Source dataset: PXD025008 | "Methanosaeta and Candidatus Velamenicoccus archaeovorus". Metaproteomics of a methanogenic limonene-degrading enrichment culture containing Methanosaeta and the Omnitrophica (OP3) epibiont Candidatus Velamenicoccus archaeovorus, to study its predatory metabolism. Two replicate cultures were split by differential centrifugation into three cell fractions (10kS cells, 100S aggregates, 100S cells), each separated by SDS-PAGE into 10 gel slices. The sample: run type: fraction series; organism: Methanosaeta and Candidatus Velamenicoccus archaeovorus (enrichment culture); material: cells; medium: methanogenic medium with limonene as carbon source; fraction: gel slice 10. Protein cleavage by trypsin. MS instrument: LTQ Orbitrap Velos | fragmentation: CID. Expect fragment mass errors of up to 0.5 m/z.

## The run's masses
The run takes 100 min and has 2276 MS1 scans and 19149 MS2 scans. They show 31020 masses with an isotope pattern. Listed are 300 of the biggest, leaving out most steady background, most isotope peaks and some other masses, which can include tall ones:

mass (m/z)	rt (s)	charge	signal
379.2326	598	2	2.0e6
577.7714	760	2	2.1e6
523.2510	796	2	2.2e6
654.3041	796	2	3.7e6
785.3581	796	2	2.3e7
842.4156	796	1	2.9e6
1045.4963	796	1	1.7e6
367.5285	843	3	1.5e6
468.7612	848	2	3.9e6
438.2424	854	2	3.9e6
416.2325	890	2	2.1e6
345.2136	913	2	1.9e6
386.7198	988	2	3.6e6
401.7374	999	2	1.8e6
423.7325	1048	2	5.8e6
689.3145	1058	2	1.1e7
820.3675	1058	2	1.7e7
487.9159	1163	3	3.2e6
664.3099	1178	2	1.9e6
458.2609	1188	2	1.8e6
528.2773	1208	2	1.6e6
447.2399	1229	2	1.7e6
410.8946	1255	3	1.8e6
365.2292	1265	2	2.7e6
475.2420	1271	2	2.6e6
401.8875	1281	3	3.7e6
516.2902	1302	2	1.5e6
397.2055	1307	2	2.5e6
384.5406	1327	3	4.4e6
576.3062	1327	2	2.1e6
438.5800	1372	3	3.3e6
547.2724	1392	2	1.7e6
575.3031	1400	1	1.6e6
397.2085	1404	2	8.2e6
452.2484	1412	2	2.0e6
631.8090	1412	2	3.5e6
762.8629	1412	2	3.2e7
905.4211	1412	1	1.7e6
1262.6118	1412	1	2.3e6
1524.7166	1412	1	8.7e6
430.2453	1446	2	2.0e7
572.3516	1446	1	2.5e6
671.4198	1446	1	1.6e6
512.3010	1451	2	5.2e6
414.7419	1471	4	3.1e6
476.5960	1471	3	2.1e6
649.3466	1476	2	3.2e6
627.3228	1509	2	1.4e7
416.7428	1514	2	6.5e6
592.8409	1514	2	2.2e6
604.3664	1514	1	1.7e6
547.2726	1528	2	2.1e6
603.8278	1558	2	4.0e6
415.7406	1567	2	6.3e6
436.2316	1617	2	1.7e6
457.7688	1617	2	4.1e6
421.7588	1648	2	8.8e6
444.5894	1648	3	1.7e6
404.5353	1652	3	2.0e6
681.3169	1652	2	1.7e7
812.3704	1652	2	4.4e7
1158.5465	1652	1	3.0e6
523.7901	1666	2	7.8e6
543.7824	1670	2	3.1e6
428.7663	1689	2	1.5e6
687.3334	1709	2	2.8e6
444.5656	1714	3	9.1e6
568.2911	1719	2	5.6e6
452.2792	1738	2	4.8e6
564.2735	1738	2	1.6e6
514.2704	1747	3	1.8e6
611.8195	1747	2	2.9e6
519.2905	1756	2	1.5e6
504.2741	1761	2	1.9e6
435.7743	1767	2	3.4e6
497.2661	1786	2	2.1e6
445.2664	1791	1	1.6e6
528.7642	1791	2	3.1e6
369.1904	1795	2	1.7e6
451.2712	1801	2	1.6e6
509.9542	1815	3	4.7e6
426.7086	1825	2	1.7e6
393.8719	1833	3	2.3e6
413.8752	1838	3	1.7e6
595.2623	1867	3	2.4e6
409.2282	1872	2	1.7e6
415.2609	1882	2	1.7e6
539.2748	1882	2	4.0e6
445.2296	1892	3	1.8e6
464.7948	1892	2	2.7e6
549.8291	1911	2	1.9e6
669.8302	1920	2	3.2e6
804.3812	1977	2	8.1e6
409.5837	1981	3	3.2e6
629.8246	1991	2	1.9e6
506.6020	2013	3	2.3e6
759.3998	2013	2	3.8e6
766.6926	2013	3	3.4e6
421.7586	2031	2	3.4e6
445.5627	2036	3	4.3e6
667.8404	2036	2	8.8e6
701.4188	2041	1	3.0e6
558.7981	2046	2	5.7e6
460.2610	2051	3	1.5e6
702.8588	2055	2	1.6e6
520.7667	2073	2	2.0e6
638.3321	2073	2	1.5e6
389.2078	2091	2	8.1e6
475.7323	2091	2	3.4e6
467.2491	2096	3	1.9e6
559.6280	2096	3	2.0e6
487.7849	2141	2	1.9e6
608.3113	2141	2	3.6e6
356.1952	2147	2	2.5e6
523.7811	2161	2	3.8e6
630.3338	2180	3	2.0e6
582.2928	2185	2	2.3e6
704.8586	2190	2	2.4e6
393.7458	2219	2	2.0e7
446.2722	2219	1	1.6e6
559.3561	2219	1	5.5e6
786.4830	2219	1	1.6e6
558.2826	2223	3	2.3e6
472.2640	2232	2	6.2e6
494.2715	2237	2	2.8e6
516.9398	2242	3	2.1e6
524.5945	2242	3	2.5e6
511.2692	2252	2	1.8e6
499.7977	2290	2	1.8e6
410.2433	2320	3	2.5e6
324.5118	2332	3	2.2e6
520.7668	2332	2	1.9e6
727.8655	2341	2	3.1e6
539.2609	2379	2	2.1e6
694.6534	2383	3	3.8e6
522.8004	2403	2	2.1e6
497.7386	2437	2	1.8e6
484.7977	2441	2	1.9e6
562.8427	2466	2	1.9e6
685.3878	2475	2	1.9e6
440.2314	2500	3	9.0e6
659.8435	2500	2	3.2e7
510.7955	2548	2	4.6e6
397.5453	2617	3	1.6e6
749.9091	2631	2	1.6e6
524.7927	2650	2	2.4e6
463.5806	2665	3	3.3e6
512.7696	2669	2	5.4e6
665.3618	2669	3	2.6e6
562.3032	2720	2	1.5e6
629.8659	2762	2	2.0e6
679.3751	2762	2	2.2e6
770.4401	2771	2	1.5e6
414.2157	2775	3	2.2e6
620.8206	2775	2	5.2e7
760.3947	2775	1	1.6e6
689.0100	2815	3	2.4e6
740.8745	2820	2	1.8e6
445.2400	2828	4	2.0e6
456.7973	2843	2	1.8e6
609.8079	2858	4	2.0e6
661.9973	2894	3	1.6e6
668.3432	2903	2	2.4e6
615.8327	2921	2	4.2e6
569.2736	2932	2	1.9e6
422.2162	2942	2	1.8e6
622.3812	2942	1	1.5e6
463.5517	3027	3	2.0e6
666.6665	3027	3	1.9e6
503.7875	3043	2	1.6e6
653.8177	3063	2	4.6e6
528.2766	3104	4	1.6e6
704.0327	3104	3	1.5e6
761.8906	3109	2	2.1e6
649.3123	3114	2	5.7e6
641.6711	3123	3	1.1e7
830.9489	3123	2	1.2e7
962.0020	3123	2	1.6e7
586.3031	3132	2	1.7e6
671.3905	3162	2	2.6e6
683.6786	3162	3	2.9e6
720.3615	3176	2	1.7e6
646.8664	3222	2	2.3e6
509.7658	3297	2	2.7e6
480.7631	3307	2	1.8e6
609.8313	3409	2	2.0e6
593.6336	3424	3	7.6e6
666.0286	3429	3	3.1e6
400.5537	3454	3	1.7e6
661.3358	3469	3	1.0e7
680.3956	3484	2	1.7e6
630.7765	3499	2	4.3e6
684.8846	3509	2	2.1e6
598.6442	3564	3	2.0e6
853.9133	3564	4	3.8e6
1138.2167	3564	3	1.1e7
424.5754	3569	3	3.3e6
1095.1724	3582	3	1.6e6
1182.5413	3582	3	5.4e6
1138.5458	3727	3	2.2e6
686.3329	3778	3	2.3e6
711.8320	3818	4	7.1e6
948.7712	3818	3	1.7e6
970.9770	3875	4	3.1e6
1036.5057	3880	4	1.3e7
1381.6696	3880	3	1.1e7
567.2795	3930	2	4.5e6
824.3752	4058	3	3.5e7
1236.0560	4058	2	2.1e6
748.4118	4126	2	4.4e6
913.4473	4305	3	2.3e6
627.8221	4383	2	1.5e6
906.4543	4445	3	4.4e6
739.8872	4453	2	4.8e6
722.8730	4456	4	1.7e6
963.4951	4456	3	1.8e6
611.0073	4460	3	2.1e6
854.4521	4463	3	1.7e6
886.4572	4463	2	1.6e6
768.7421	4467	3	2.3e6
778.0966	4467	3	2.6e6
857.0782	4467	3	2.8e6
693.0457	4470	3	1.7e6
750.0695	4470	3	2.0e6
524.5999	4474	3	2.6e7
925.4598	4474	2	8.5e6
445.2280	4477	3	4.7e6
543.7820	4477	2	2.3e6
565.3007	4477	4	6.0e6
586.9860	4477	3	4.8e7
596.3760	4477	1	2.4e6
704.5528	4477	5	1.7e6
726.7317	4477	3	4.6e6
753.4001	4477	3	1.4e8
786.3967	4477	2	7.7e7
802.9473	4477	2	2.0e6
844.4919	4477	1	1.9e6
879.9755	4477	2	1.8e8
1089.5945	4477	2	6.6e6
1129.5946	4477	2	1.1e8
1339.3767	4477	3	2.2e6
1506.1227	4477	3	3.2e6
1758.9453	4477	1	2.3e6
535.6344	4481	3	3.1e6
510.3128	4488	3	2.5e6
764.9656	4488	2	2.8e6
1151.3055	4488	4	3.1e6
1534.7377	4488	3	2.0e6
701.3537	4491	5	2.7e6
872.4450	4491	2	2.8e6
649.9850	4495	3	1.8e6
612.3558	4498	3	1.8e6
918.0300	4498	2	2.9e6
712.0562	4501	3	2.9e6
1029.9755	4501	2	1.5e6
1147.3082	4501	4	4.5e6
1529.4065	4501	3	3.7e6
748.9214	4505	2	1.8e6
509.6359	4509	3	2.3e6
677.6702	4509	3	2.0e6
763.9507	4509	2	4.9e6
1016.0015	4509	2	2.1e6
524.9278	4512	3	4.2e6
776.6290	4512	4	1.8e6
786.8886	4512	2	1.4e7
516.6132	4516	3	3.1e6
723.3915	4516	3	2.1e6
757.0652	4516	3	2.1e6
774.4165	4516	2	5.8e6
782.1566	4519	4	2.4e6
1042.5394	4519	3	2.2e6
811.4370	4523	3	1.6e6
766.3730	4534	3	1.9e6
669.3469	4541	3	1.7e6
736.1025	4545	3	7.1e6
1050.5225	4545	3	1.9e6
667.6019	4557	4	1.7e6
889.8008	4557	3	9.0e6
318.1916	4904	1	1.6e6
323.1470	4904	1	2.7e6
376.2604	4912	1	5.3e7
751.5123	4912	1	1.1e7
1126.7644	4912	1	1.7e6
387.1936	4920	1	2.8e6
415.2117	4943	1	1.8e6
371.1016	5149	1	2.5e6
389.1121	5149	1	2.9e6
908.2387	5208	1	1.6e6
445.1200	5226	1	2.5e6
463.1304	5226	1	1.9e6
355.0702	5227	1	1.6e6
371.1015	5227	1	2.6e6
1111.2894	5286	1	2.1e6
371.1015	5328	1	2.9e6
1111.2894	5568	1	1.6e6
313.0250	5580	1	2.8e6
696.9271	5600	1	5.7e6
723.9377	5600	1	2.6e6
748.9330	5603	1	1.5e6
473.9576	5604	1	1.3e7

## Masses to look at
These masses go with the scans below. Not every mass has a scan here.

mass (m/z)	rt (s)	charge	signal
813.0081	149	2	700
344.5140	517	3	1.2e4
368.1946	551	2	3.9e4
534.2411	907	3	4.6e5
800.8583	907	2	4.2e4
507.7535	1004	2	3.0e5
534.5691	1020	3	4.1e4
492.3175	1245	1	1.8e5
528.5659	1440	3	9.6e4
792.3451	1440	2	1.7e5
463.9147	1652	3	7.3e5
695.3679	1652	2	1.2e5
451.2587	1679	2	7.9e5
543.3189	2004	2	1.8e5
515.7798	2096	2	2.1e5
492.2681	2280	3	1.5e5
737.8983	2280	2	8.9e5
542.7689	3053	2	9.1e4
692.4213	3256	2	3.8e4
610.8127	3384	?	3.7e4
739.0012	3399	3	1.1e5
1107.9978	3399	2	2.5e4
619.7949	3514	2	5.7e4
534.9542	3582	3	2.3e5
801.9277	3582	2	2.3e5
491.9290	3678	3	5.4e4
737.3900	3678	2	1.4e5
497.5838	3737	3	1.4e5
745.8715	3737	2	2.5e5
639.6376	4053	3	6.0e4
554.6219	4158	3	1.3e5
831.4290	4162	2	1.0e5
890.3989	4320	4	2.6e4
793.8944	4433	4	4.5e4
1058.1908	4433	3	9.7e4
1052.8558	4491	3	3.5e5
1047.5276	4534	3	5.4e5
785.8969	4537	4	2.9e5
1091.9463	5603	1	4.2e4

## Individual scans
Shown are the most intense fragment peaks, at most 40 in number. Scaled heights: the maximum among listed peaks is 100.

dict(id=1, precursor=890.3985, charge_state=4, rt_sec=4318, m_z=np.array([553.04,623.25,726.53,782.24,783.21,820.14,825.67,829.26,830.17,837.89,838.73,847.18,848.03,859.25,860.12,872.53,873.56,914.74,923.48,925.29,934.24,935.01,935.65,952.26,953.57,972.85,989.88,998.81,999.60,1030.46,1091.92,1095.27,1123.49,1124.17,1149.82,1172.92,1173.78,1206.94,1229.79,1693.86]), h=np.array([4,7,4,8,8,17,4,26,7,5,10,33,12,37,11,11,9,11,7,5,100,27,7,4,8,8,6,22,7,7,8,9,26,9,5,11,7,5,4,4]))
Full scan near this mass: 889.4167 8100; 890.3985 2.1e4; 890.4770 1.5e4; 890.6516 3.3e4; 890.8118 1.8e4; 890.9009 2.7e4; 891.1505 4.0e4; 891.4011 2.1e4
Marked peaks: none
Candidate: none found

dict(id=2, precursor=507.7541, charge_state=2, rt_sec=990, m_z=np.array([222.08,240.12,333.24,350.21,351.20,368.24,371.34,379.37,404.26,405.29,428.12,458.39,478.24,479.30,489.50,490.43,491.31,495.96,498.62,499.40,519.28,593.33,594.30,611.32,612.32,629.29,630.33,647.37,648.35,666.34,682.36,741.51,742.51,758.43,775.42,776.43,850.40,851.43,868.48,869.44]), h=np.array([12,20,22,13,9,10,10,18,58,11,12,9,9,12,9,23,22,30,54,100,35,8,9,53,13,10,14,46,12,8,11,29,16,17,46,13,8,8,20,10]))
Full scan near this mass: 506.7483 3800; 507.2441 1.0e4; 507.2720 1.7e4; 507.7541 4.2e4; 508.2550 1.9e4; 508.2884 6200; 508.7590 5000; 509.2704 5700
Marked peaks: 333.24 = y2+, 404.26 = y3+, 519.28 = y4+, 647.37 = y5+, 775.42 = y6+, 240.12 = b2+, 368.24 = b3+, 611.32 = b5+, 682.36 = b6+, 868.48 = b7+, 630.33 = y5-NH3+, 758.43 = y6-NH3+, 222.08 = b2-H2O+, 350.21 = b3-H2O+, 478.24 = b4-H2O+, 479.30 = b4-NH3+, 593.33 = b5-H2O+, 594.30 = b5-NH3+, 850.40 = b7-H2O+, 498.62 = prec-H2O++, 405.29 = y3+ isotope, 612.32 = b5+ isotope, 648.35 = y5+ isotope, 776.43 = y6+ isotope, 869.44 = b7+ isotope
Candidate: [Gln->pyro-Glu]-QKQQDAWK
Posterior probability: 99%

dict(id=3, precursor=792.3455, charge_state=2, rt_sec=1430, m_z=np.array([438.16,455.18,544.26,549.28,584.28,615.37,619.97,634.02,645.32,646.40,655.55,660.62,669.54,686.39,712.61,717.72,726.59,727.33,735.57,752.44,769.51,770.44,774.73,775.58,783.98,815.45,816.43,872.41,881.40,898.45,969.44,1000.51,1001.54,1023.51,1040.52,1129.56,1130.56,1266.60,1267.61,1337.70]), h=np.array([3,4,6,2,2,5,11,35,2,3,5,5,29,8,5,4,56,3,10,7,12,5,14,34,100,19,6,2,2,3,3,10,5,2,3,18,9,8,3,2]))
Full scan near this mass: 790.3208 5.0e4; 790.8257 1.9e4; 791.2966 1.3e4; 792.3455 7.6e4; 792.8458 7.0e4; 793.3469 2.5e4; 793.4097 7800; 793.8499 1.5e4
Marked peaks: 455.18 = y4+, 584.28 = y5+, 769.51 = y7+, 898.45 = y8+, 969.44 = y9+, 1040.52 = y10+, 544.26 = b4+, 615.37 = b5+, 686.39 = b6+, 815.45 = b7+, 872.41 = b8+, 1000.51 = b9+, 1129.56 = b10+, 1266.60 = b11+, 634.02 = b11++, 1337.70 = b12+, 726.59 = b13++, 438.16 = y4-NH3+, 752.44 = y7-NH3+, 881.40 = y8-NH3+, 1023.51 = y10-NH3+, 669.54 = b12++ or b6-NH3+, 770.44 = y7+ isotope, 816.43 = b7+ isotope, 1001.54 = b9+ isotope, 1130.56 = b10+ isotope, 1267.61 = b11+ isotope
Candidate: [Gln->pyro-Glu]-QRFEAAEGQEHANN
Posterior probability: 99%

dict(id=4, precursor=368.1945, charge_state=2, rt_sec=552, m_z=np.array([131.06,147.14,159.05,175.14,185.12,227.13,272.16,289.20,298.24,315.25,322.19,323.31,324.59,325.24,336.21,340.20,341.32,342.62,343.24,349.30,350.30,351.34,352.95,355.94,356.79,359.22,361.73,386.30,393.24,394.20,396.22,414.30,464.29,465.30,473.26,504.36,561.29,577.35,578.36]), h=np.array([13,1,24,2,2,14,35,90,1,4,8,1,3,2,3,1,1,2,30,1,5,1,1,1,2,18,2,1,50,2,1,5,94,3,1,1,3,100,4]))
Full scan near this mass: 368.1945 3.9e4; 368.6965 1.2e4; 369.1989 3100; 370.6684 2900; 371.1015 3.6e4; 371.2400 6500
Marked peaks: 175.14 = y1+, 322.19 = y2+, 393.24 = y3+, 464.29 = y4+, 577.35 = y5+, 289.20 = y5++, 159.05 = b2+, 272.16 = b3+, 343.24 = b4+, 414.30 = b5+, 561.29 = b6+, 325.24 = b4-H2O+, 131.06 = a2+, 315.25 = a4+, 359.22 = prec-H2O++, 394.20 = y3+ isotope, 465.30 = y4+ isotope, 578.36 = y5+ isotope
Candidate: SALAAM[Oxidation]R
Posterior probability: 99%

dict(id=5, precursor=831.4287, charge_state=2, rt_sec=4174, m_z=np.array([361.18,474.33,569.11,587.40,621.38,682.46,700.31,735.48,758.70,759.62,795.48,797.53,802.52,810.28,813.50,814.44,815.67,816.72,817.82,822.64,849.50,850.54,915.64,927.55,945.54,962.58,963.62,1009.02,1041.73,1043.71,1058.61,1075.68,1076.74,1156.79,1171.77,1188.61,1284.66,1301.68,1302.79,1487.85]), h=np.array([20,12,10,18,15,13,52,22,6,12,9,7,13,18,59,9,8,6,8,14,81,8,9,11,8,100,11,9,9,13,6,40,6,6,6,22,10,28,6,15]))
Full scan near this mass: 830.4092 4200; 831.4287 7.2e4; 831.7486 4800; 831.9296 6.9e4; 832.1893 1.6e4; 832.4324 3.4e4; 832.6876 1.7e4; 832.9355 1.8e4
Marked peaks: 361.18 = y3+, 621.38 = y5+, 735.48 = y6+, 849.50 = y7+, 962.58 = y8+, 1075.68 = y9+, 587.40 = b6+, 700.31 = b7+, 813.50 = b8+, 927.55 = b9+, 1041.73 = b10+, 1188.61 = b11+, 1301.68 = b12+, 1487.85 = b14+, 945.54 = y8-NH3+, 1058.61 = y9-NH3+, 682.46 = b7-H2O+, 795.48 = b8-H2O+, 1284.66 = b12-NH3+, 474.33 = y4+ or b5+, 822.64 = prec-H2O++, 814.44 = b8+ isotope, 850.54 = y7+ isotope, 963.62 = y8+ isotope, 1076.74 = y9+ isotope, 1302.79 = b12+ isotope
Candidate: AASDELIINNFLGER
Posterior probability: 99%

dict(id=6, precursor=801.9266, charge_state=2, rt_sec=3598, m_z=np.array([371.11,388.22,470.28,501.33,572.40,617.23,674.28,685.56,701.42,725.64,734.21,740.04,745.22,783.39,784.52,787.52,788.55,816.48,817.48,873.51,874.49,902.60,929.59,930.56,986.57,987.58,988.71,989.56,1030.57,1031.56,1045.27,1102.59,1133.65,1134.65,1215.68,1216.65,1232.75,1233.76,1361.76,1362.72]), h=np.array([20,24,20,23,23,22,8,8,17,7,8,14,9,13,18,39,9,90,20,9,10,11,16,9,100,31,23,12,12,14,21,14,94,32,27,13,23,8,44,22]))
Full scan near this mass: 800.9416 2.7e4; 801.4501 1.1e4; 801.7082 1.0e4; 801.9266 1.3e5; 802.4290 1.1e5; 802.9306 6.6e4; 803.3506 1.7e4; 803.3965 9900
Marked peaks: 388.22 = y3+, 501.33 = y4+, 572.40 = y5+, 701.42 = y6+, 816.48 = y7+, 929.59 = y8+, 986.57 = y9+, 1133.65 = y10+, 1232.75 = y11+, 1361.76 = y12+, 371.11 = b3+, 470.28 = b4+, 674.28 = b6+, 787.52 = b7+, 902.60 = b8+, 1031.56 = b9+, 1102.59 = b10+, 1215.68 = b11+, 874.49 = a8+, 617.23 = b5+ or y11++, 788.55 = b7+ isotope, 817.48 = y7+ isotope, 930.56 = y8+ isotope, 987.58 = y9+ isotope, 1134.65 = y10+ isotope, 1216.65 = b11+ isotope, 1233.76 = y11+ isotope, 1362.72 = y12+ isotope
Candidate: IQEVFGIDEAINVR
Posterior probability: 99%

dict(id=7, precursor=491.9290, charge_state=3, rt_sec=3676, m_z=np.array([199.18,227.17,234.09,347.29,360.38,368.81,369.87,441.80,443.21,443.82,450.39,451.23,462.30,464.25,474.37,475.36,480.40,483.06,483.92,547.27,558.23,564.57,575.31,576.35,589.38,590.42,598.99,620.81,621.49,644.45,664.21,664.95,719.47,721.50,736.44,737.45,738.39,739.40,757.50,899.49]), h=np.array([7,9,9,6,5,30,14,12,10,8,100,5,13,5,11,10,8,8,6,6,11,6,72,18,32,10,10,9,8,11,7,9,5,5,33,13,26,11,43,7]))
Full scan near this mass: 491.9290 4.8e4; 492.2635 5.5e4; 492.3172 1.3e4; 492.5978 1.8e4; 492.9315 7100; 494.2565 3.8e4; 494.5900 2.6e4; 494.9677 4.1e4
Marked peaks: 234.09 = y2+, 347.29 = y3+, 475.36 = y4+, 589.38 = y5+, 736.44 = y6+, 368.81 = y6++, 899.49 = y7+, 450.39 = y7++, 598.99 = y10++, 462.30 = b4+, 575.31 = b5+, 738.39 = b6+, 443.21 = b7++, 564.57 = b9++, 620.81 = b10++, 719.47 = y6-NH3+, 547.27 = a5+, 576.35 = b5+ isotope, 590.42 = y5+ isotope, 737.45 = y6+ isotope, 739.40 = b6+ isotope
Candidate: YNIAIYFNQISK
Posterior probability: 99%

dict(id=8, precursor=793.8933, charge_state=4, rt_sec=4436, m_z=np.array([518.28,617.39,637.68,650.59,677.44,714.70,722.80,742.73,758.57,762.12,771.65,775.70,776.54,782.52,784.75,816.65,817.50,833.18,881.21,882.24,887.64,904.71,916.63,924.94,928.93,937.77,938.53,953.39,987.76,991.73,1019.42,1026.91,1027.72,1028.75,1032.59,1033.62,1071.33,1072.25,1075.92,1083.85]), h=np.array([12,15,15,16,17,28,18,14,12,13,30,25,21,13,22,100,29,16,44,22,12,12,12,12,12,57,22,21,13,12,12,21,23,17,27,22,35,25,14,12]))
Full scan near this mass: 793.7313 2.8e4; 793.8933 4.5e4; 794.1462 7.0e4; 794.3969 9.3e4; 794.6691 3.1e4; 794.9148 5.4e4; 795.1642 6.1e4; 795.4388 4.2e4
Marked peaks: 518.28 = y4+, 617.39 = y5+, 916.63 = y8+, 816.65 = y14++, 881.21 = y15++, 937.77 = y16++, 1071.33 = y19++, 677.44 = b6+, 1032.59 = b10+, 771.65 = b15++, 1033.62 = b10+ isotope
Candidate: AEEIAYGQGLPAVIEPNM[Oxidation]PM[Oxidation]IDAIVEDVR
Posterior probability: 90%

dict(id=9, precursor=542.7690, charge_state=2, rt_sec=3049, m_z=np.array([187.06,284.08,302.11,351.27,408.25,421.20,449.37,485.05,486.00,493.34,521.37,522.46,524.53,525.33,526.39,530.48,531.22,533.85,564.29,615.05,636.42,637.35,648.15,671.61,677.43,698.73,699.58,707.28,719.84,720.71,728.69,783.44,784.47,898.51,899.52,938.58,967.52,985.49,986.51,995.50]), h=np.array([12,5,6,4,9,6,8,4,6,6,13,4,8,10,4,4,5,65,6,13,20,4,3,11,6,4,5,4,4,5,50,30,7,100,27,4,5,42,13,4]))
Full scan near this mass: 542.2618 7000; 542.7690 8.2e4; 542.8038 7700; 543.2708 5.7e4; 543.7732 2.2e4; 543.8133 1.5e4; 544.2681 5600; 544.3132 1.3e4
Marked peaks: 351.27 = y3+, 408.25 = y4+, 521.37 = y5+, 636.42 = y6+, 783.44 = y7+, 898.51 = y8+, 985.49 = y9+, 493.34 = y9++, 187.06 = b2+, 302.11 = b3+, 449.37 = b4+, 564.29 = b5+, 677.43 = b6+, 938.58 = b9+, 967.52 = y9-H2O+, 284.08 = b3-H2O+, 421.20 = a4+, 533.85 = prec-H2O++, 522.46 = y5+ isotope, 637.35 = y6+ isotope, 784.47 = y7+ isotope, 899.52 = y8+ isotope, 986.51 = y9+ isotope
Candidate: VSDFDLGGFK
Posterior probability: 99%

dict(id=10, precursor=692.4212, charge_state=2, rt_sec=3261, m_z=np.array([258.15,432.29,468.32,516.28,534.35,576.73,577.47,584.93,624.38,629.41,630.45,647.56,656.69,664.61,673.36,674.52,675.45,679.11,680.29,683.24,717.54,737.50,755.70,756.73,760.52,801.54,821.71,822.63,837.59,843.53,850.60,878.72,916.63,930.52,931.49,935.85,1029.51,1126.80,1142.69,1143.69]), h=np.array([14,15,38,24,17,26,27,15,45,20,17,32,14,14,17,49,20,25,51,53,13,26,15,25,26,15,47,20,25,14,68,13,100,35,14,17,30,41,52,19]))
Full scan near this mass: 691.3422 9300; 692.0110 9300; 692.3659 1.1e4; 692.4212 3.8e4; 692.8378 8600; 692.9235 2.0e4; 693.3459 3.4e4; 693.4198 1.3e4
Marked peaks: 258.15 = y3+, 468.32 = y5+, 624.38 = y6+, 737.50 = y7+, 850.60 = y8+, 534.35 = b5+, 647.56 = b6+, 760.52 = b7+, 916.63 = b8+, 1126.80 = b10+, 516.28 = b5-H2O+, 629.41 = b6-H2O+, 683.24 = prec-H2O++
Candidate: AVYTVIIRPLPAA
Posterior probability: 95%

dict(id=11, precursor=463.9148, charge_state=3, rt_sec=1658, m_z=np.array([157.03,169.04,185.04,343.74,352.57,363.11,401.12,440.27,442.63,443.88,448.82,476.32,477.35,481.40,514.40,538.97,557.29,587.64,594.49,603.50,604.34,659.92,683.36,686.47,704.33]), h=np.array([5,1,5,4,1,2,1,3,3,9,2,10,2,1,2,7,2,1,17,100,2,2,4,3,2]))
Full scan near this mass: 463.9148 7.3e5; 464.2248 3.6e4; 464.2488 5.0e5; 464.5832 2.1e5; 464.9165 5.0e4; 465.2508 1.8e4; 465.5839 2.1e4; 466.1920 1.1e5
Marked peaks: 476.32 = y4+, 686.47 = y6+, 538.97 = y9++, 603.50 = y10++, 659.92 = y11++, 440.27 = y11+++, 185.04 = b2+, 557.29 = b5+, 704.33 = b6+, 594.49 = y10-H2O++, 157.03 = a2+, 477.35 = y4+ isotope
Candidate: AIEDKM[Oxidation]PLLSEK
Posterior probability: 99%

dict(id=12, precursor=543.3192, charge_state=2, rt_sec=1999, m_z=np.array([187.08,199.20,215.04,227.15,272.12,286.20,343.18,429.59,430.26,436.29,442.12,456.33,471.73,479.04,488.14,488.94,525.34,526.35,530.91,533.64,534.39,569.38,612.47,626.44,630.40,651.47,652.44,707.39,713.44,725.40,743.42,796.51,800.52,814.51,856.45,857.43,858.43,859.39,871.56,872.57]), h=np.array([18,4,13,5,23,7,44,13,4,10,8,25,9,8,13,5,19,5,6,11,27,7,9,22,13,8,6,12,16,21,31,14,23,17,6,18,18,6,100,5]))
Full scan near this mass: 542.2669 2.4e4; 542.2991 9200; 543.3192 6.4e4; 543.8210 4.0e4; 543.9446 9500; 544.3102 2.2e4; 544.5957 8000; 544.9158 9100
Marked peaks: 272.12 = y2+, 343.18 = y3+, 456.33 = y4+, 569.38 = y5+, 626.44 = y6+, 713.44 = y7+, 800.52 = y8+, 871.56 = y9+, 436.29 = y9++, 215.04 = b2+, 286.20 = b3+, 630.40 = b7+, 743.42 = b8+, 814.51 = b9+, 442.12 = b5-H2O+, 612.47 = b7-H2O+, 725.40 = b8-H2O+, 796.51 = b9-H2O+, 187.08 = a2+, 534.39 = prec-H2O++, 872.57 = y9+ isotope
Candidate: TIASSGILAPR
Posterior probability: 99%

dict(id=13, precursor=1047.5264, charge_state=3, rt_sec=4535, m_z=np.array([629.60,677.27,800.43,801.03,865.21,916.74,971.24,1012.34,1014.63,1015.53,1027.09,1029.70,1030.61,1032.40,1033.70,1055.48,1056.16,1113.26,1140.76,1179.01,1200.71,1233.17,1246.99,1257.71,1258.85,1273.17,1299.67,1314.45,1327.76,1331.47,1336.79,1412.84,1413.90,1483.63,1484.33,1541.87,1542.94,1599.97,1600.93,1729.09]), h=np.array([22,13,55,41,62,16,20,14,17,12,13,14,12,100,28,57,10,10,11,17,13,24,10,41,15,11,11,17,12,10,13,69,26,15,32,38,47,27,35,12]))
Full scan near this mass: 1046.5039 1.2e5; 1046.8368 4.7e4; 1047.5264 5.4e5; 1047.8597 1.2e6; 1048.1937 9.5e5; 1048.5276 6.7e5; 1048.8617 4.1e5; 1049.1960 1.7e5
Compared with scan 8, this peptide measures about 31.99 Da lighter. The peaks in common include that scan's b6+, b10+ and y8+. Moved by the same mass, divided by the ion's charge: scan 8's y14++ to 800.43, y15++ to 865.21, y19++ to 1055.48.
Marked peaks: 916.74 = y8+, 1029.70 = y9+, 1257.71 = y11+, 629.60 = y11++, 1599.97 = y14+, 800.43 = y14++, 1729.09 = y15+, 865.21 = y15++, 971.24 = y17++, 1055.48 = y19++, 1314.45 = y24++, 677.27 = b6+, 1032.40 = b10+, 1200.71 = b12+, 1299.67 = b13+, 1412.84 = b14+, 1541.87 = b15+, 1113.26 = b21++, 1483.63 = b28++, 1014.63 = b10-H2O+, 1015.53 = b10-H2O+ isotope, 1258.85 = y11+ isotope, 1413.90 = b14+ isotope
Candidate: AEEIAYGQGLPAVIEPNMPMIDAIVEDVR
Posterior probability: 90%

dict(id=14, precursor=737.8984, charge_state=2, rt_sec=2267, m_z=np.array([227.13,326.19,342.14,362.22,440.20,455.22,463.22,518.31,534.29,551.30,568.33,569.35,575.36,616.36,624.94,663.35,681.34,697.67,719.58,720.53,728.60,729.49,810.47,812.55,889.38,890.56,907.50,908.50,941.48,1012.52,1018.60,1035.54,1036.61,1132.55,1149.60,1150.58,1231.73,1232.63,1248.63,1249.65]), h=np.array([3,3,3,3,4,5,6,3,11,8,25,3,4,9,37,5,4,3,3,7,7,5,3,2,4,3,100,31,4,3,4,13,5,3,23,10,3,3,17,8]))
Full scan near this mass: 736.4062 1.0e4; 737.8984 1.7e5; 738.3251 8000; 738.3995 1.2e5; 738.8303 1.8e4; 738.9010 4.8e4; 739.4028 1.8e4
Marked peaks: 362.22 = y3+, 463.22 = y4+, 534.29 = y5+, 663.35 = y6+, 810.47 = y7+, 907.50 = y8+, 1035.54 = y9+, 518.31 = y9++, 1149.60 = y10+, 575.36 = y10++, 1248.63 = y11+, 624.94 = y11++, 681.34 = y12++, 227.13 = b2+, 326.19 = b3+, 440.20 = b4+, 568.33 = b5+, 812.55 = b7+, 941.48 = b8+, 1012.52 = b9+, 889.38 = y8-H2O+, 1018.60 = y9-NH3+, 1132.55 = y10-NH3+, 1231.73 = y11-NH3+, 551.30 = b5-NH3+, 569.35 = b5+ isotope, 908.50 = y8+ isotope, 1036.61 = y9+ isotope, 1150.58 = y10+ isotope, 1232.63 = y11-NH3+ isotope, 1249.65 = y11+ isotope
Candidate: IIVNQPFEATNTK
Posterior probability: 99%

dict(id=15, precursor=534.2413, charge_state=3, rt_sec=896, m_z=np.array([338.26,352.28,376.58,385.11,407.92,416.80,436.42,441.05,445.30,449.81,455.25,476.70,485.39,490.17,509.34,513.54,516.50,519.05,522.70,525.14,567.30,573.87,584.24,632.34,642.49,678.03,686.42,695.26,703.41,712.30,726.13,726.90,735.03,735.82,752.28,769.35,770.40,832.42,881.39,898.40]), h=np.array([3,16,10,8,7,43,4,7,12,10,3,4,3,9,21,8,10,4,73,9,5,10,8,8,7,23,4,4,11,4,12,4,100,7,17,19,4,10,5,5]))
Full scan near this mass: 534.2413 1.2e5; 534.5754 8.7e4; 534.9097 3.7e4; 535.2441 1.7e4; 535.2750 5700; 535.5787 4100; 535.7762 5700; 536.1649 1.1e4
Relative to scan 3, this peptide measures about 17.03 Da heavier. Shared peaks include scan 3's y4+, y5+, y7+ and y8+. Moved by the same mass, divided by the ion's charge: scan 3's b5+ to 632.34, b6+ to 703.41, b7+ to 832.42, b11++ to 642.49, b13++ to 735.03.
Marked peaks: 455.25 = y4+, 584.24 = y5+, 712.30 = y6+, 769.35 = y7+, 385.11 = y7++, 898.40 = y8+, 449.81 = y8++, 485.39 = y9++, 632.34 = b5+, 703.41 = b6+, 352.28 = b6++, 832.42 = b7+, 416.80 = b7++, 445.30 = b8++, 509.34 = b9++, 573.87 = b10++, 642.49 = b11++, 678.03 = b12++, 735.03 = b13++, 567.30 = y5-NH3+, 695.26 = y6-NH3+, 752.28 = y7-NH3+, 881.39 = y8-NH3+, 686.42 = b6-NH3+, 770.40 = y7+ isotope
Candidate: QRFEAAEGQEHANN
Posterior probability: 99%

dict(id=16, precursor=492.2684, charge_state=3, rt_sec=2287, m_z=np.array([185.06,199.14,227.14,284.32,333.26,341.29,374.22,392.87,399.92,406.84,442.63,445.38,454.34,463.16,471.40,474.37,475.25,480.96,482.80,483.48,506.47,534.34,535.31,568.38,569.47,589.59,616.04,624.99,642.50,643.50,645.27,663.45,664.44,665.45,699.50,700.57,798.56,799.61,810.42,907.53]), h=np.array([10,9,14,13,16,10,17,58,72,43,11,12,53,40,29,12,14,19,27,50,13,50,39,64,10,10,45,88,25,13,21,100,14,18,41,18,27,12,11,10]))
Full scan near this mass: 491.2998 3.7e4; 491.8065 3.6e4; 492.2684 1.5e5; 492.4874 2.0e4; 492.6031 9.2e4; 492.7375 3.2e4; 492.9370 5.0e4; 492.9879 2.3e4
The same neutral mass as scan 14, in a different charge state and at about the same time. Recurring here: scan 14's b2+, b5+, y4+, y5+, y6+, y7+, y8+ and y11++.
Marked peaks: 463.16 = y4+, 534.34 = y5+, 663.45 = y6+, 810.42 = y7+, 907.53 = y8+, 454.34 = y8++, 624.99 = y11++, 227.14 = b2+, 568.38 = b5+, 665.45 = b6+, 333.26 = b6++, 406.84 = b7++, 471.40 = b8++, 199.14 = a2+, 445.38 = y8-H2O++ or y4-H2O+, 569.47 = b5+ isotope, 664.44 = y6+ isotope
Candidate: IIVNQPFEATNTK
Posterior probability: 99%

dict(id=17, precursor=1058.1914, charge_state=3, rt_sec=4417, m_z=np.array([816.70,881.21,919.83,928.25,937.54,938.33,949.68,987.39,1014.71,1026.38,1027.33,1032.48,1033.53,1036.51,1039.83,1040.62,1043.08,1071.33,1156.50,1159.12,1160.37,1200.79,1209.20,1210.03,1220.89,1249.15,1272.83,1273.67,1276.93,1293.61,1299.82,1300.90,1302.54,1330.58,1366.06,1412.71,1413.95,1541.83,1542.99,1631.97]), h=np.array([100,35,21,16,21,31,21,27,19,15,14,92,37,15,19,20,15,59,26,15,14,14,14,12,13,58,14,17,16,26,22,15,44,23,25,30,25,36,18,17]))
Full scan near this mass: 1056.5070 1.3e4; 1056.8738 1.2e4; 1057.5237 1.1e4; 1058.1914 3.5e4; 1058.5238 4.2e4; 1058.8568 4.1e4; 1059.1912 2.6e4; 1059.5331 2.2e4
Same neutral mass as scan 8, at another charge and at about the same time. Shared peaks include scan 8's b10+, y14++, y15++, y16++ and y19++.
Marked peaks: 1273.67 = y11+, 1631.97 = y14+, 816.70 = y14++, 881.21 = y15++, 937.54 = y16++, 987.39 = y17++, 1071.33 = y19++, 1156.50 = y21++, 1330.58 = y24++, 1366.06 = y25++, 1032.48 = b10+, 1200.79 = b12+, 1299.82 = b13+, 1412.71 = b14+, 1541.83 = b15+, 1033.53 = b10+ isotope, 1300.90 = b13+ isotope, 1542.99 = b15+ isotope
Candidate: AEEIAYGQGLPAVIEPNM[Oxidation]PM[Oxidation]IDAIVEDVR
Posterior probability: 90%

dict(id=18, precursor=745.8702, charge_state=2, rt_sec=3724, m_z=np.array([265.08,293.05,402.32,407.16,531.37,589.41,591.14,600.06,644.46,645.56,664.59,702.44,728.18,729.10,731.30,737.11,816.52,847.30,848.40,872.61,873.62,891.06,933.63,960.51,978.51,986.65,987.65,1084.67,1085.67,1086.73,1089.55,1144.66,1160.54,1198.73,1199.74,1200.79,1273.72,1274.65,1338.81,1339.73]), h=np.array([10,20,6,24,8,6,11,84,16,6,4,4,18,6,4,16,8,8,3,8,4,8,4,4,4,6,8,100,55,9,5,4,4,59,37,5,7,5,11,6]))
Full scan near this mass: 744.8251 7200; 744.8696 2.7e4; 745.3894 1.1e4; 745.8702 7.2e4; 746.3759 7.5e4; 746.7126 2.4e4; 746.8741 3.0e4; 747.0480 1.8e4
Marked peaks: 402.32 = y4+, 531.37 = y5+, 644.46 = y6+, 872.61 = y8+, 987.65 = y9+, 1084.67 = y10+, 1198.73 = y11+, 600.06 = y11++, 664.59 = y12++, 293.05 = b2+, 407.16 = b3+, 847.30 = b7+, 960.51 = b8+, 1089.55 = b9+, 1160.54 = b10+, 1273.72 = b11+, 731.30 = b6-NH3+, 265.08 = a2+, 591.14 = y11-H2O++ or a5+, 737.11 = prec-H2O++, 645.56 = y6+ isotope, 848.40 = b7+ isotope, 873.62 = y8+ isotope, 1085.67 = y10+ isotope, 1199.74 = y11+ isotope, 1274.65 = b11+ isotope
Candidate: YENPDEVLEAIAK
Posterior probability: 99%

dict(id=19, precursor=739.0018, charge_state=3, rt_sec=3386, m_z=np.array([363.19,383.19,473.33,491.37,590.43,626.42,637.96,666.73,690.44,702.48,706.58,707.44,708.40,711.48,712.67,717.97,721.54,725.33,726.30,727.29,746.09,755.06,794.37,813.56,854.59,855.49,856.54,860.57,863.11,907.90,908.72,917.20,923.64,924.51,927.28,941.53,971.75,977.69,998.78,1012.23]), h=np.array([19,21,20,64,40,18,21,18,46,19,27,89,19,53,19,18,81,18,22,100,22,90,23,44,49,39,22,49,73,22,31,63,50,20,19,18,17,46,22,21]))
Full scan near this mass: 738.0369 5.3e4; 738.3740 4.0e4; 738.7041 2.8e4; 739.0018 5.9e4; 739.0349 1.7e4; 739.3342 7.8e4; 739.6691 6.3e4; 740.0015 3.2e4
Marked peaks: 363.19 = y3+, 491.37 = y4+, 590.43 = y5+, 721.54 = y6+, 923.64 = y8+, 711.48 = y12++, 755.06 = y13++, 917.20 = y17++, 383.19 = b4+, 707.44 = b8+, 794.37 = b9+, 941.53 = b10+, 690.44 = b14++, 813.56 = b16++, 863.11 = b17++, 927.28 = b18++, 977.69 = b19++, 473.33 = y4-H2O+, 702.48 = y12-H2O++, 746.09 = y13-H2O++, 1012.23 = b20-H2O++, 637.96 = y11++ or b13-H2O++, 708.40 = b8+ isotope, 924.51 = y8+ isotope
Candidate: GPNNPGGISFGFM[Oxidation]SDMVQTSR
Posterior probability: 99%

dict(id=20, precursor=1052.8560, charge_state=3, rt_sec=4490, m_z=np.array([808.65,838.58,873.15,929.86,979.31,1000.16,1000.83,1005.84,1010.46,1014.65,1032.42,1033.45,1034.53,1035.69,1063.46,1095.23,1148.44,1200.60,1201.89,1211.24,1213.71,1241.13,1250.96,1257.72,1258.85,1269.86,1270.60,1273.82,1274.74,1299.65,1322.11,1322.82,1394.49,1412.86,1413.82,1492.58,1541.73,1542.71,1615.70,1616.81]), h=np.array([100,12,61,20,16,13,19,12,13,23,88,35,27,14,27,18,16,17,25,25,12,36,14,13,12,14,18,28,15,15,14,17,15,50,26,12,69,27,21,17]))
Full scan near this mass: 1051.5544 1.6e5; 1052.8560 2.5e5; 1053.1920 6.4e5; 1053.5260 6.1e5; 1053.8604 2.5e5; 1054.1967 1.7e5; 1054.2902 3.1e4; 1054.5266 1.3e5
Compared with scan 8, the neutral mass is about 16.00 Da lighter. Recurring here: that scan's b10+. Shifted by that mass, divided by the ion's charge: that scan's y14++ to 808.65, y15++ to 873.15, y16++ to 929.86, y19++ to 1063.46.
Marked peaks: 1257.72 = y11+, 1615.70 = y14+, 808.65 = y14++, 873.15 = y15++, 929.86 = y16++, 979.31 = y17++, 1014.65 = y18++, 1063.46 = y19++, 1148.44 = y21++, 1241.13 = y23++, 1322.11 = y24++, 1032.42 = b10+, 1200.60 = b12+, 1299.65 = b13+, 1412.86 = b14+, 1541.73 = b15+, 1270.60 = b24++, 1033.45 = b10+ isotope, 1258.85 = y11+ isotope, 1413.82 = b14+ isotope, 1542.71 = b15+ isotope, 1616.81 = y14+ isotope
Candidate: AEEIAYGQGLPAVIEPNM[Oxidation]PMIDAIVEDVR
Posterior probability: 55%
Other contenders: AEEIAYGQGLPAVIEPNMPM[Oxidation]IDAIVEDVR (35%)

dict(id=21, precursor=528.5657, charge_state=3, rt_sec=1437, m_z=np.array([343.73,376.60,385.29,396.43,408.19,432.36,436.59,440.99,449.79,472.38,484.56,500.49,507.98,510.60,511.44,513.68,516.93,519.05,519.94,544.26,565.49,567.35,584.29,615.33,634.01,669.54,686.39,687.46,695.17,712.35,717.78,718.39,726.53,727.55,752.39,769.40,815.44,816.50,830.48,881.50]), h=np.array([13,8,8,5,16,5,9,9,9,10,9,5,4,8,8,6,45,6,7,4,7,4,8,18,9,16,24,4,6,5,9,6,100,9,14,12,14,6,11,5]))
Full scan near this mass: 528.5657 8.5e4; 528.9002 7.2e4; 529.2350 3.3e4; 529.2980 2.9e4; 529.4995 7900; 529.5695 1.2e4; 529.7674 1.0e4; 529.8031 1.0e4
The same neutral mass as scan 3, at another charge and at about the same time. Recurring here: scan 3's b4+, b5+, b6+, b7+, b11++, b13++, y5+ and y7+.
Marked peaks: 584.29 = y5+, 712.35 = y6+, 769.40 = y7+, 385.29 = y7++, 449.79 = y8++, 544.26 = b4+, 615.33 = b5+, 686.39 = b6+, 343.73 = b6++, 815.44 = b7+, 408.19 = b7++, 565.49 = b10++, 634.01 = b11++, 669.54 = b12++, 726.53 = b13++, 567.35 = y5-NH3+, 752.39 = y7-NH3+, 687.46 = b6+ isotope, 816.50 = b7+ isotope
Candidate: [Gln->pyro-Glu]-QRFEAAEGQEHANN
Posterior probability: 99%

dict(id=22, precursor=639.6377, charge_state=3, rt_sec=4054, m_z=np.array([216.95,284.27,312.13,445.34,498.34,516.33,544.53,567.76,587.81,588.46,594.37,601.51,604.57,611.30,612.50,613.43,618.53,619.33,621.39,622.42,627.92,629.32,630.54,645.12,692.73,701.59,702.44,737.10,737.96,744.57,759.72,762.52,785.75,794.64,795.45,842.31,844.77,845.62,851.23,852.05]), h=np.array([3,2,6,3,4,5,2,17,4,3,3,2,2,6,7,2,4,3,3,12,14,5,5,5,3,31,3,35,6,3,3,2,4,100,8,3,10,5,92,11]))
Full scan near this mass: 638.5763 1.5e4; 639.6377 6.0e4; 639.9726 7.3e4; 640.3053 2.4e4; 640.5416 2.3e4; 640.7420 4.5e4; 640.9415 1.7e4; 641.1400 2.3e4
Marked peaks: 544.53 = y9++, 587.81 = y10++, 701.59 = y12++, 737.10 = y13++, 794.64 = y14++, 851.23 = y15++, 567.76 = y15+++, 445.34 = b4+, 516.33 = b5+, 629.32 = b6+, 611.30 = b6-H2O+, 627.92 = b12-H2O++
Candidate: DTLDALNSILTDM[Oxidation]HEGR
Posterior probability: 99%

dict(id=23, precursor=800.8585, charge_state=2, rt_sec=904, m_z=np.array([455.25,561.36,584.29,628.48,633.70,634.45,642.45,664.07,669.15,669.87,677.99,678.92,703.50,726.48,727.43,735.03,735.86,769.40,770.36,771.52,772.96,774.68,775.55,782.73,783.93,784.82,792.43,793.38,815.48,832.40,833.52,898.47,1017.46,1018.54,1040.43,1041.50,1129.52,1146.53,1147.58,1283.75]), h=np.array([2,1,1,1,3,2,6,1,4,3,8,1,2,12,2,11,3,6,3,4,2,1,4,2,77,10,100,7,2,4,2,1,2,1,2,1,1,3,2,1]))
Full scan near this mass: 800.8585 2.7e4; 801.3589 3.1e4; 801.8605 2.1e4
Same neutral mass as scan 15, in a different charge state and at about the same time. The peaks in common include that scan's b6+, b7+, b11++, b12++, b13++, y4+, y5+ and y7+.
Marked peaks: 455.25 = y4+, 584.29 = y5+, 769.40 = y7+, 561.36 = b4+, 703.50 = b6+, 832.40 = b7+, 1146.53 = b10+, 642.45 = b11++, 677.99 = b12++, 735.03 = b13++, 815.48 = b7-NH3+, 770.36 = y7+ isotope, 833.52 = b7+ isotope, 1147.58 = b10+ isotope
Candidate: QRFEAAEGQEHANN
Posterior probability: 99%

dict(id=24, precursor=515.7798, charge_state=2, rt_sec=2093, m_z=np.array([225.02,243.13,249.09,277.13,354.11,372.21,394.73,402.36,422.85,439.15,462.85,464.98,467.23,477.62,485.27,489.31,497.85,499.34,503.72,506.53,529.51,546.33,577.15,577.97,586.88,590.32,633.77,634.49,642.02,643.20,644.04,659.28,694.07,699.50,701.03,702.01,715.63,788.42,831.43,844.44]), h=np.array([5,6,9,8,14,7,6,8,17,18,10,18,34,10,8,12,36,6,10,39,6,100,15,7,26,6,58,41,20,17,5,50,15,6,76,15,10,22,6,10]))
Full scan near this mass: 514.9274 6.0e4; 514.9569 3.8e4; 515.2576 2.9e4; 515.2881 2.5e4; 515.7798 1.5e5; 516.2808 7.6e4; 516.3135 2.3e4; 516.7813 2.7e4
Marked peaks: 402.36 = y3+, 489.31 = y4+, 546.33 = y5+, 659.28 = y6+, 788.42 = y7+, 394.73 = y7++, 243.13 = b2+, 372.21 = b3+, 485.27 = b4+, 225.02 = b2-H2O+, 354.11 = b3-H2O+, 467.23 = b4-H2O+, 506.53 = prec-H2O++
Candidate: EIEIGSNLR
Posterior probability: 99%

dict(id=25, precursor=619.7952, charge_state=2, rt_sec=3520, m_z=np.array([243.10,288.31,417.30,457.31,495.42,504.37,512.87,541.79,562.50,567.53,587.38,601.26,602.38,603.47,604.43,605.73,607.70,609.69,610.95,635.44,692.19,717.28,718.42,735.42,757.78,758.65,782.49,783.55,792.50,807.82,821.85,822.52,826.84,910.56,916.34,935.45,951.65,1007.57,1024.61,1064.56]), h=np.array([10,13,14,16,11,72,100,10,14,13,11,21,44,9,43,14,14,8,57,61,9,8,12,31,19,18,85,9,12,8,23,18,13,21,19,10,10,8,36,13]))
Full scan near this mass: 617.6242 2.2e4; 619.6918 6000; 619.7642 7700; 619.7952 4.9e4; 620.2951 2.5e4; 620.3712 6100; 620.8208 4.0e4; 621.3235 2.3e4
Marked peaks: 288.31 = y2+, 417.30 = y3+, 504.37 = y4+, 635.44 = y5+, 782.49 = y6+, 910.56 = y7+, 1024.61 = y8+, 512.87 = y8++, 562.50 = y9++, 457.31 = b4+, 604.43 = b5+, 735.42 = b6+, 822.52 = b7+, 1064.56 = b9+, 1007.57 = y8-NH3+, 587.38 = b5-NH3+, 718.42 = b6-NH3+, 610.95 = prec-H2O++, 783.55 = y6+ isotope
Candidate: DVNQFMSELR
Posterior probability: 99%

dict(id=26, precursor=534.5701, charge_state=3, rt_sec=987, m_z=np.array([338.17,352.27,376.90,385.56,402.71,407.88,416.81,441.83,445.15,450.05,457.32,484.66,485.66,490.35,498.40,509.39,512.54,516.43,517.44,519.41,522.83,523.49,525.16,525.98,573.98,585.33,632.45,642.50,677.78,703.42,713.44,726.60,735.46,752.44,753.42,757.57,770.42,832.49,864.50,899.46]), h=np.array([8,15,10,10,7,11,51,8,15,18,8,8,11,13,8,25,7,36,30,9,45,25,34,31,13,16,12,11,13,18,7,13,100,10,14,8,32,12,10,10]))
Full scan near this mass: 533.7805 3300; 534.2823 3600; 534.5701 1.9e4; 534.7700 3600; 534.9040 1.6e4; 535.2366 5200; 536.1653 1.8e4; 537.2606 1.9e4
Against scan 23, the neutral mass is about 0.99 Da heavier. The peaks in common include that scan's b6+, b7+, b11++, b12++ and b13++.
Marked peaks: 585.33 = y5+, 713.44 = y6+, 770.42 = y7+, 899.46 = y8+, 632.45 = b5+, 703.42 = b6+, 352.27 = b6++, 832.49 = b7+, 416.81 = b7++, 509.39 = b9++, 573.98 = b10++, 642.50 = b11++, 677.78 = b12++, 735.46 = b13++, 376.90 = y7-H2O++, 512.54 = y10-H2O++, 407.88 = b7-H2O++, 726.60 = b13-H2O++
Candidate: QRFEAAEGQEHAN[Deamidated]N
Posterior probability: 85%
Other contenders: QRFEAAEGQEHANN[Deamidated] (10%)

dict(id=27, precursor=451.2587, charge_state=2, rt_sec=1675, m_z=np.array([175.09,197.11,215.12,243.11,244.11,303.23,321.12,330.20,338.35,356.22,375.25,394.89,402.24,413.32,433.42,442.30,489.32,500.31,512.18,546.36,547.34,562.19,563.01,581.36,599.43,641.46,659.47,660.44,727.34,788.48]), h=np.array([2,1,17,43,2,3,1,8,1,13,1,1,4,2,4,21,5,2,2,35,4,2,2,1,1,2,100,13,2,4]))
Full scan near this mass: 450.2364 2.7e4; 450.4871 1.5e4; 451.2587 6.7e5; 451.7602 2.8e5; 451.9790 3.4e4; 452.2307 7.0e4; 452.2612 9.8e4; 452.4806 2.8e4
Marked peaks: 303.23 = y2+, 402.24 = y3+, 489.32 = y4+, 546.36 = y5+, 659.47 = y6+, 330.20 = y6++, 788.48 = y7+, 243.11 = b2+, 356.22 = b3+, 413.32 = b4+, 500.31 = b5+, 581.36 = b6-H2O+, 215.12 = a2+, 442.30 = prec-H2O++, 547.34 = y5+ isotope, 660.44 = y6+ isotope
Candidate: LELGSVQR
Posterior probability: 99%

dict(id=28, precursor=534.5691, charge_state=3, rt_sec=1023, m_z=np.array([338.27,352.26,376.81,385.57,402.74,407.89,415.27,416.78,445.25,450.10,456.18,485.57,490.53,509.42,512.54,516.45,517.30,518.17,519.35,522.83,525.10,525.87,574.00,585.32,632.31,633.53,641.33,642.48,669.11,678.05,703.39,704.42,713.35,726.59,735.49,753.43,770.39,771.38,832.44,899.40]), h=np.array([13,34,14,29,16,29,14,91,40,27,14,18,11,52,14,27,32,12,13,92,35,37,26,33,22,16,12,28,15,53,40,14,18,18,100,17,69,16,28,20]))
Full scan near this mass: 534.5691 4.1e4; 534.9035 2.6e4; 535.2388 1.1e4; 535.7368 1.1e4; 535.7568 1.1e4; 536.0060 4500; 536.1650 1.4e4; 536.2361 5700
The same precursor as scan 26. The peaks in common include that scan's b10++, b11++, b12++, b13++, y5+, y6+, y7+ and y8+.
Marked peaks: 456.18 = y4+, 585.32 = y5+, 713.35 = y6+, 770.39 = y7+, 385.57 = y7++, 899.40 = y8+, 450.10 = y8++, 632.31 = b5+, 703.39 = b6+, 352.26 = b6++, 832.44 = b7+, 416.78 = b7++, 445.25 = b8++, 509.42 = b9++, 574.00 = b10++, 642.48 = b11++, 678.05 = b12++, 735.49 = b13++, 376.81 = y7-H2O++, 415.27 = b3-NH3+, 407.89 = b7-H2O++, 726.59 = b13-H2O++, 704.42 = b6+ isotope, 771.38 = y7+ isotope
Candidate: QRFEAAEGQEHAN[Deamidated]N
Posterior probability: 80%
Other contenders: QRFEAAEGQEHANN[Deamidated] (15%)

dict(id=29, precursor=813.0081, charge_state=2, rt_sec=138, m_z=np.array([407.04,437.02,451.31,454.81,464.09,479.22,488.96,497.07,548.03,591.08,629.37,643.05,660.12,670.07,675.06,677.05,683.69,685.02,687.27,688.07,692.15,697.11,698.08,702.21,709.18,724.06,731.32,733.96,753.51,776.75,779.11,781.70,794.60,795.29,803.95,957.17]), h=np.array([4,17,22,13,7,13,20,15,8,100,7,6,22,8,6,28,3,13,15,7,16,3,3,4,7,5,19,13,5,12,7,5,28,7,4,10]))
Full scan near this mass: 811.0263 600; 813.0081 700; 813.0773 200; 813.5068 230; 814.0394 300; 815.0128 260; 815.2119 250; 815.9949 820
Marked peaks: none
Candidate: no reliable match

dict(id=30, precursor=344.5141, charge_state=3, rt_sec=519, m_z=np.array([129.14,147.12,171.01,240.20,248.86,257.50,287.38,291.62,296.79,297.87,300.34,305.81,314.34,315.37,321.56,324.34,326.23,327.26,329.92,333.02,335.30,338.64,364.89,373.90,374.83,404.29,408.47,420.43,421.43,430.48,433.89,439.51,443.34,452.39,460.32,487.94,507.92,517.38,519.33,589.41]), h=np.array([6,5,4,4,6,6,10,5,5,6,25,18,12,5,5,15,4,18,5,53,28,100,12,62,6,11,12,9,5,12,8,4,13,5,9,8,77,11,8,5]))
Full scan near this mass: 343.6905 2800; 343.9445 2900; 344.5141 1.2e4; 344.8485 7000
Compared with scan 2, this peptide measures about 17.03 Da heavier. Recurring here: that scan's y2+, y3+ and y4+.
Marked peaks: 147.12 = y1+, 333.02 = y2+, 404.29 = y3+, 519.33 = y4+, 324.34 = y5++, 452.39 = y7++, 240.20 = b2-NH3+, 305.81 = b5-H2O++, 443.34 = b7++ or y7-H2O++, 338.64 = prec-H2O+++
Candidate: QKQQDAWK
Posterior probability: 99%

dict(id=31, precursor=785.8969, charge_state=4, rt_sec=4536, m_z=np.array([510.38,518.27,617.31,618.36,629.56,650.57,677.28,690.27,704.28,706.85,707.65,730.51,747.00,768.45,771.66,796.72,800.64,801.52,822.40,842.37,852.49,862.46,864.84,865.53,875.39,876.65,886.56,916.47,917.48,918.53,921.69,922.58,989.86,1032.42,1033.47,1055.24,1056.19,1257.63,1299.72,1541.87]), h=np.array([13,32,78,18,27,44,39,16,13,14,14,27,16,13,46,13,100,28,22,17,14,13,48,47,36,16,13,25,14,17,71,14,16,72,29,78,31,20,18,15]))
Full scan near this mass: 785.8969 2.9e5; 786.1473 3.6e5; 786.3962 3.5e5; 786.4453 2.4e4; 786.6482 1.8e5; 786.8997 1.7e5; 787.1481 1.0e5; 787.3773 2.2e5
The same neutral mass as scan 13, in a different charge state and at about the same time. Shared peaks include scan 13's b13+, b15+, y8+, y11+, y11++, y14++, y15++ and y19++.
Marked peaks: 518.27 = y4+, 617.31 = y5+, 730.51 = y6+, 916.47 = y8+, 1257.63 = y11+, 629.56 = y11++, 800.64 = y14++, 864.84 = y15++, 921.69 = y16++, 1055.24 = y19++, 677.28 = b6+, 862.46 = b8+, 1032.42 = b10+, 1299.72 = b13+, 650.57 = b13++, 706.85 = b14++, 1541.87 = b15+, 771.66 = b15++, 618.36 = y5+ isotope, 917.48 = y8+ isotope, 1033.47 = b10+ isotope
Candidate: AEEIAYGQGLPAVIEPNMPMIDAIVEDVR
Posterior probability: 90%

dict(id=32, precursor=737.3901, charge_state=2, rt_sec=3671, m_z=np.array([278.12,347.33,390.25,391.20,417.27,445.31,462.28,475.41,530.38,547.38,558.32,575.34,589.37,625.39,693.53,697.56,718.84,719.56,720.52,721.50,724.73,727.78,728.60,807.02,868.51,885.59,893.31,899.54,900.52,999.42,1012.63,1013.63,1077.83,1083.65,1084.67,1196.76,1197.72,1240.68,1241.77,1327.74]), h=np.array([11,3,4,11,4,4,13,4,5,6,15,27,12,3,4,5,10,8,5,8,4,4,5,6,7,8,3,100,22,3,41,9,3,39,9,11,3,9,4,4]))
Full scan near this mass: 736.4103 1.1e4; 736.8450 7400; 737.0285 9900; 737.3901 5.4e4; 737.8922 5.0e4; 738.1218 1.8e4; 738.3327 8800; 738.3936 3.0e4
The same neutral mass as scan 7, at another charge and at about the same time. The peaks in common include that scan's b4+, b5+, y3+, y4+, y5+ and y7+.
Marked peaks: 347.33 = y3+, 475.41 = y4+, 589.37 = y5+, 899.54 = y7+, 1012.63 = y8+, 1083.65 = y9+, 1196.76 = y10+, 278.12 = b2+, 391.20 = b3+, 462.28 = b4+, 575.34 = b5+, 885.59 = b7+, 999.42 = b8+, 1240.68 = b10+, 1327.74 = b11+, 445.31 = b4-NH3+, 558.32 = b5-NH3+, 721.50 = b6-NH3+, 868.51 = b7-NH3+, 547.38 = a5+, 728.60 = prec-H2O++, 900.52 = y7+ isotope, 1013.63 = y8+ isotope, 1084.67 = y9+ isotope, 1197.72 = y10+ isotope, 1241.77 = b10+ isotope
Candidate: YNIAIYFNQISK
Posterior probability: 99%

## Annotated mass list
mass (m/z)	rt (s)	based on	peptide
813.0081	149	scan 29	unknown
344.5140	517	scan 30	QKQQDAWK
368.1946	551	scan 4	SALAAM[Oxidation]R
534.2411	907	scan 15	QRFEAAEGQEHANN
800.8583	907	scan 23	QRFEAAEGQEHANN
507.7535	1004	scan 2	[Gln->pyro-Glu]-QKQQDAWK
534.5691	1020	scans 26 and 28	QRFEAAEGQEHAN[Deamidated]N (site uncertain)
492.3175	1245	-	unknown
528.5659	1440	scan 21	[Gln->pyro-Glu]-QRFEAAEGQEHANN
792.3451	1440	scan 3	[Gln->pyro-Glu]-QRFEAAEGQEHANN
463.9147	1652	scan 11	AIEDKM[Oxidation]PLLSEK
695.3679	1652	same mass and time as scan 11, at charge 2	AIEDKM[Oxidation]PLLSEK
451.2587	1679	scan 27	LELGSVQR
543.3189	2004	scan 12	TIASSGILAPR
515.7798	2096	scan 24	EIEIGSNLR
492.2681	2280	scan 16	IIVNQPFEATNTK
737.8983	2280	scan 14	IIVNQPFEATNTK
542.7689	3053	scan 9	VSDFDLGGFK
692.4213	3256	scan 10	AVYTVIIRPLPAA
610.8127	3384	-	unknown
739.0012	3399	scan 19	GPNNPGGISFGFM[Oxidation]SDMVQTSR
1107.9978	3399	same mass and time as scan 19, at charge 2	GPNNPGGISFGFM[Oxidation]SDMVQTSR
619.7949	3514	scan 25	DVNQFMSELR
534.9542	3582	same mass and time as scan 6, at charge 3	IQEVFGIDEAINVR
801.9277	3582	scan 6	IQEVFGIDEAINVR
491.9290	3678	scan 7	YNIAIYFNQISK
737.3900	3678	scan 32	YNIAIYFNQISK
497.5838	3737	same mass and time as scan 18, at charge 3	YENPDEVLEAIAK
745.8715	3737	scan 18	YENPDEVLEAIAK
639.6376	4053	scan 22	DTLDALNSILTDM[Oxidation]HEGR
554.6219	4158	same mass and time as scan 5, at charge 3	AASDELIINNFLGER
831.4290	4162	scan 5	AASDELIINNFLGER
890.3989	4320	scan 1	unknown
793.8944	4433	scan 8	AEEIAYGQGLPAVIEPNM[Oxidation]PM[Oxidation]IDAIVEDVR
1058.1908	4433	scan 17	AEEIAYGQGLPAVIEPNM[Oxidation]PM[Oxidation]IDAIVEDVR
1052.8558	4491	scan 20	AEEIAYGQGLPAVIEPNM[Oxidation]PMIDAIVEDVR (site uncertain)
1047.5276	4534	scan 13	AEEIAYGQGLPAVIEPNMPMIDAIVEDVR
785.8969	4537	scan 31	AEEIAYGQGLPAVIEPNMPMIDAIVEDVR
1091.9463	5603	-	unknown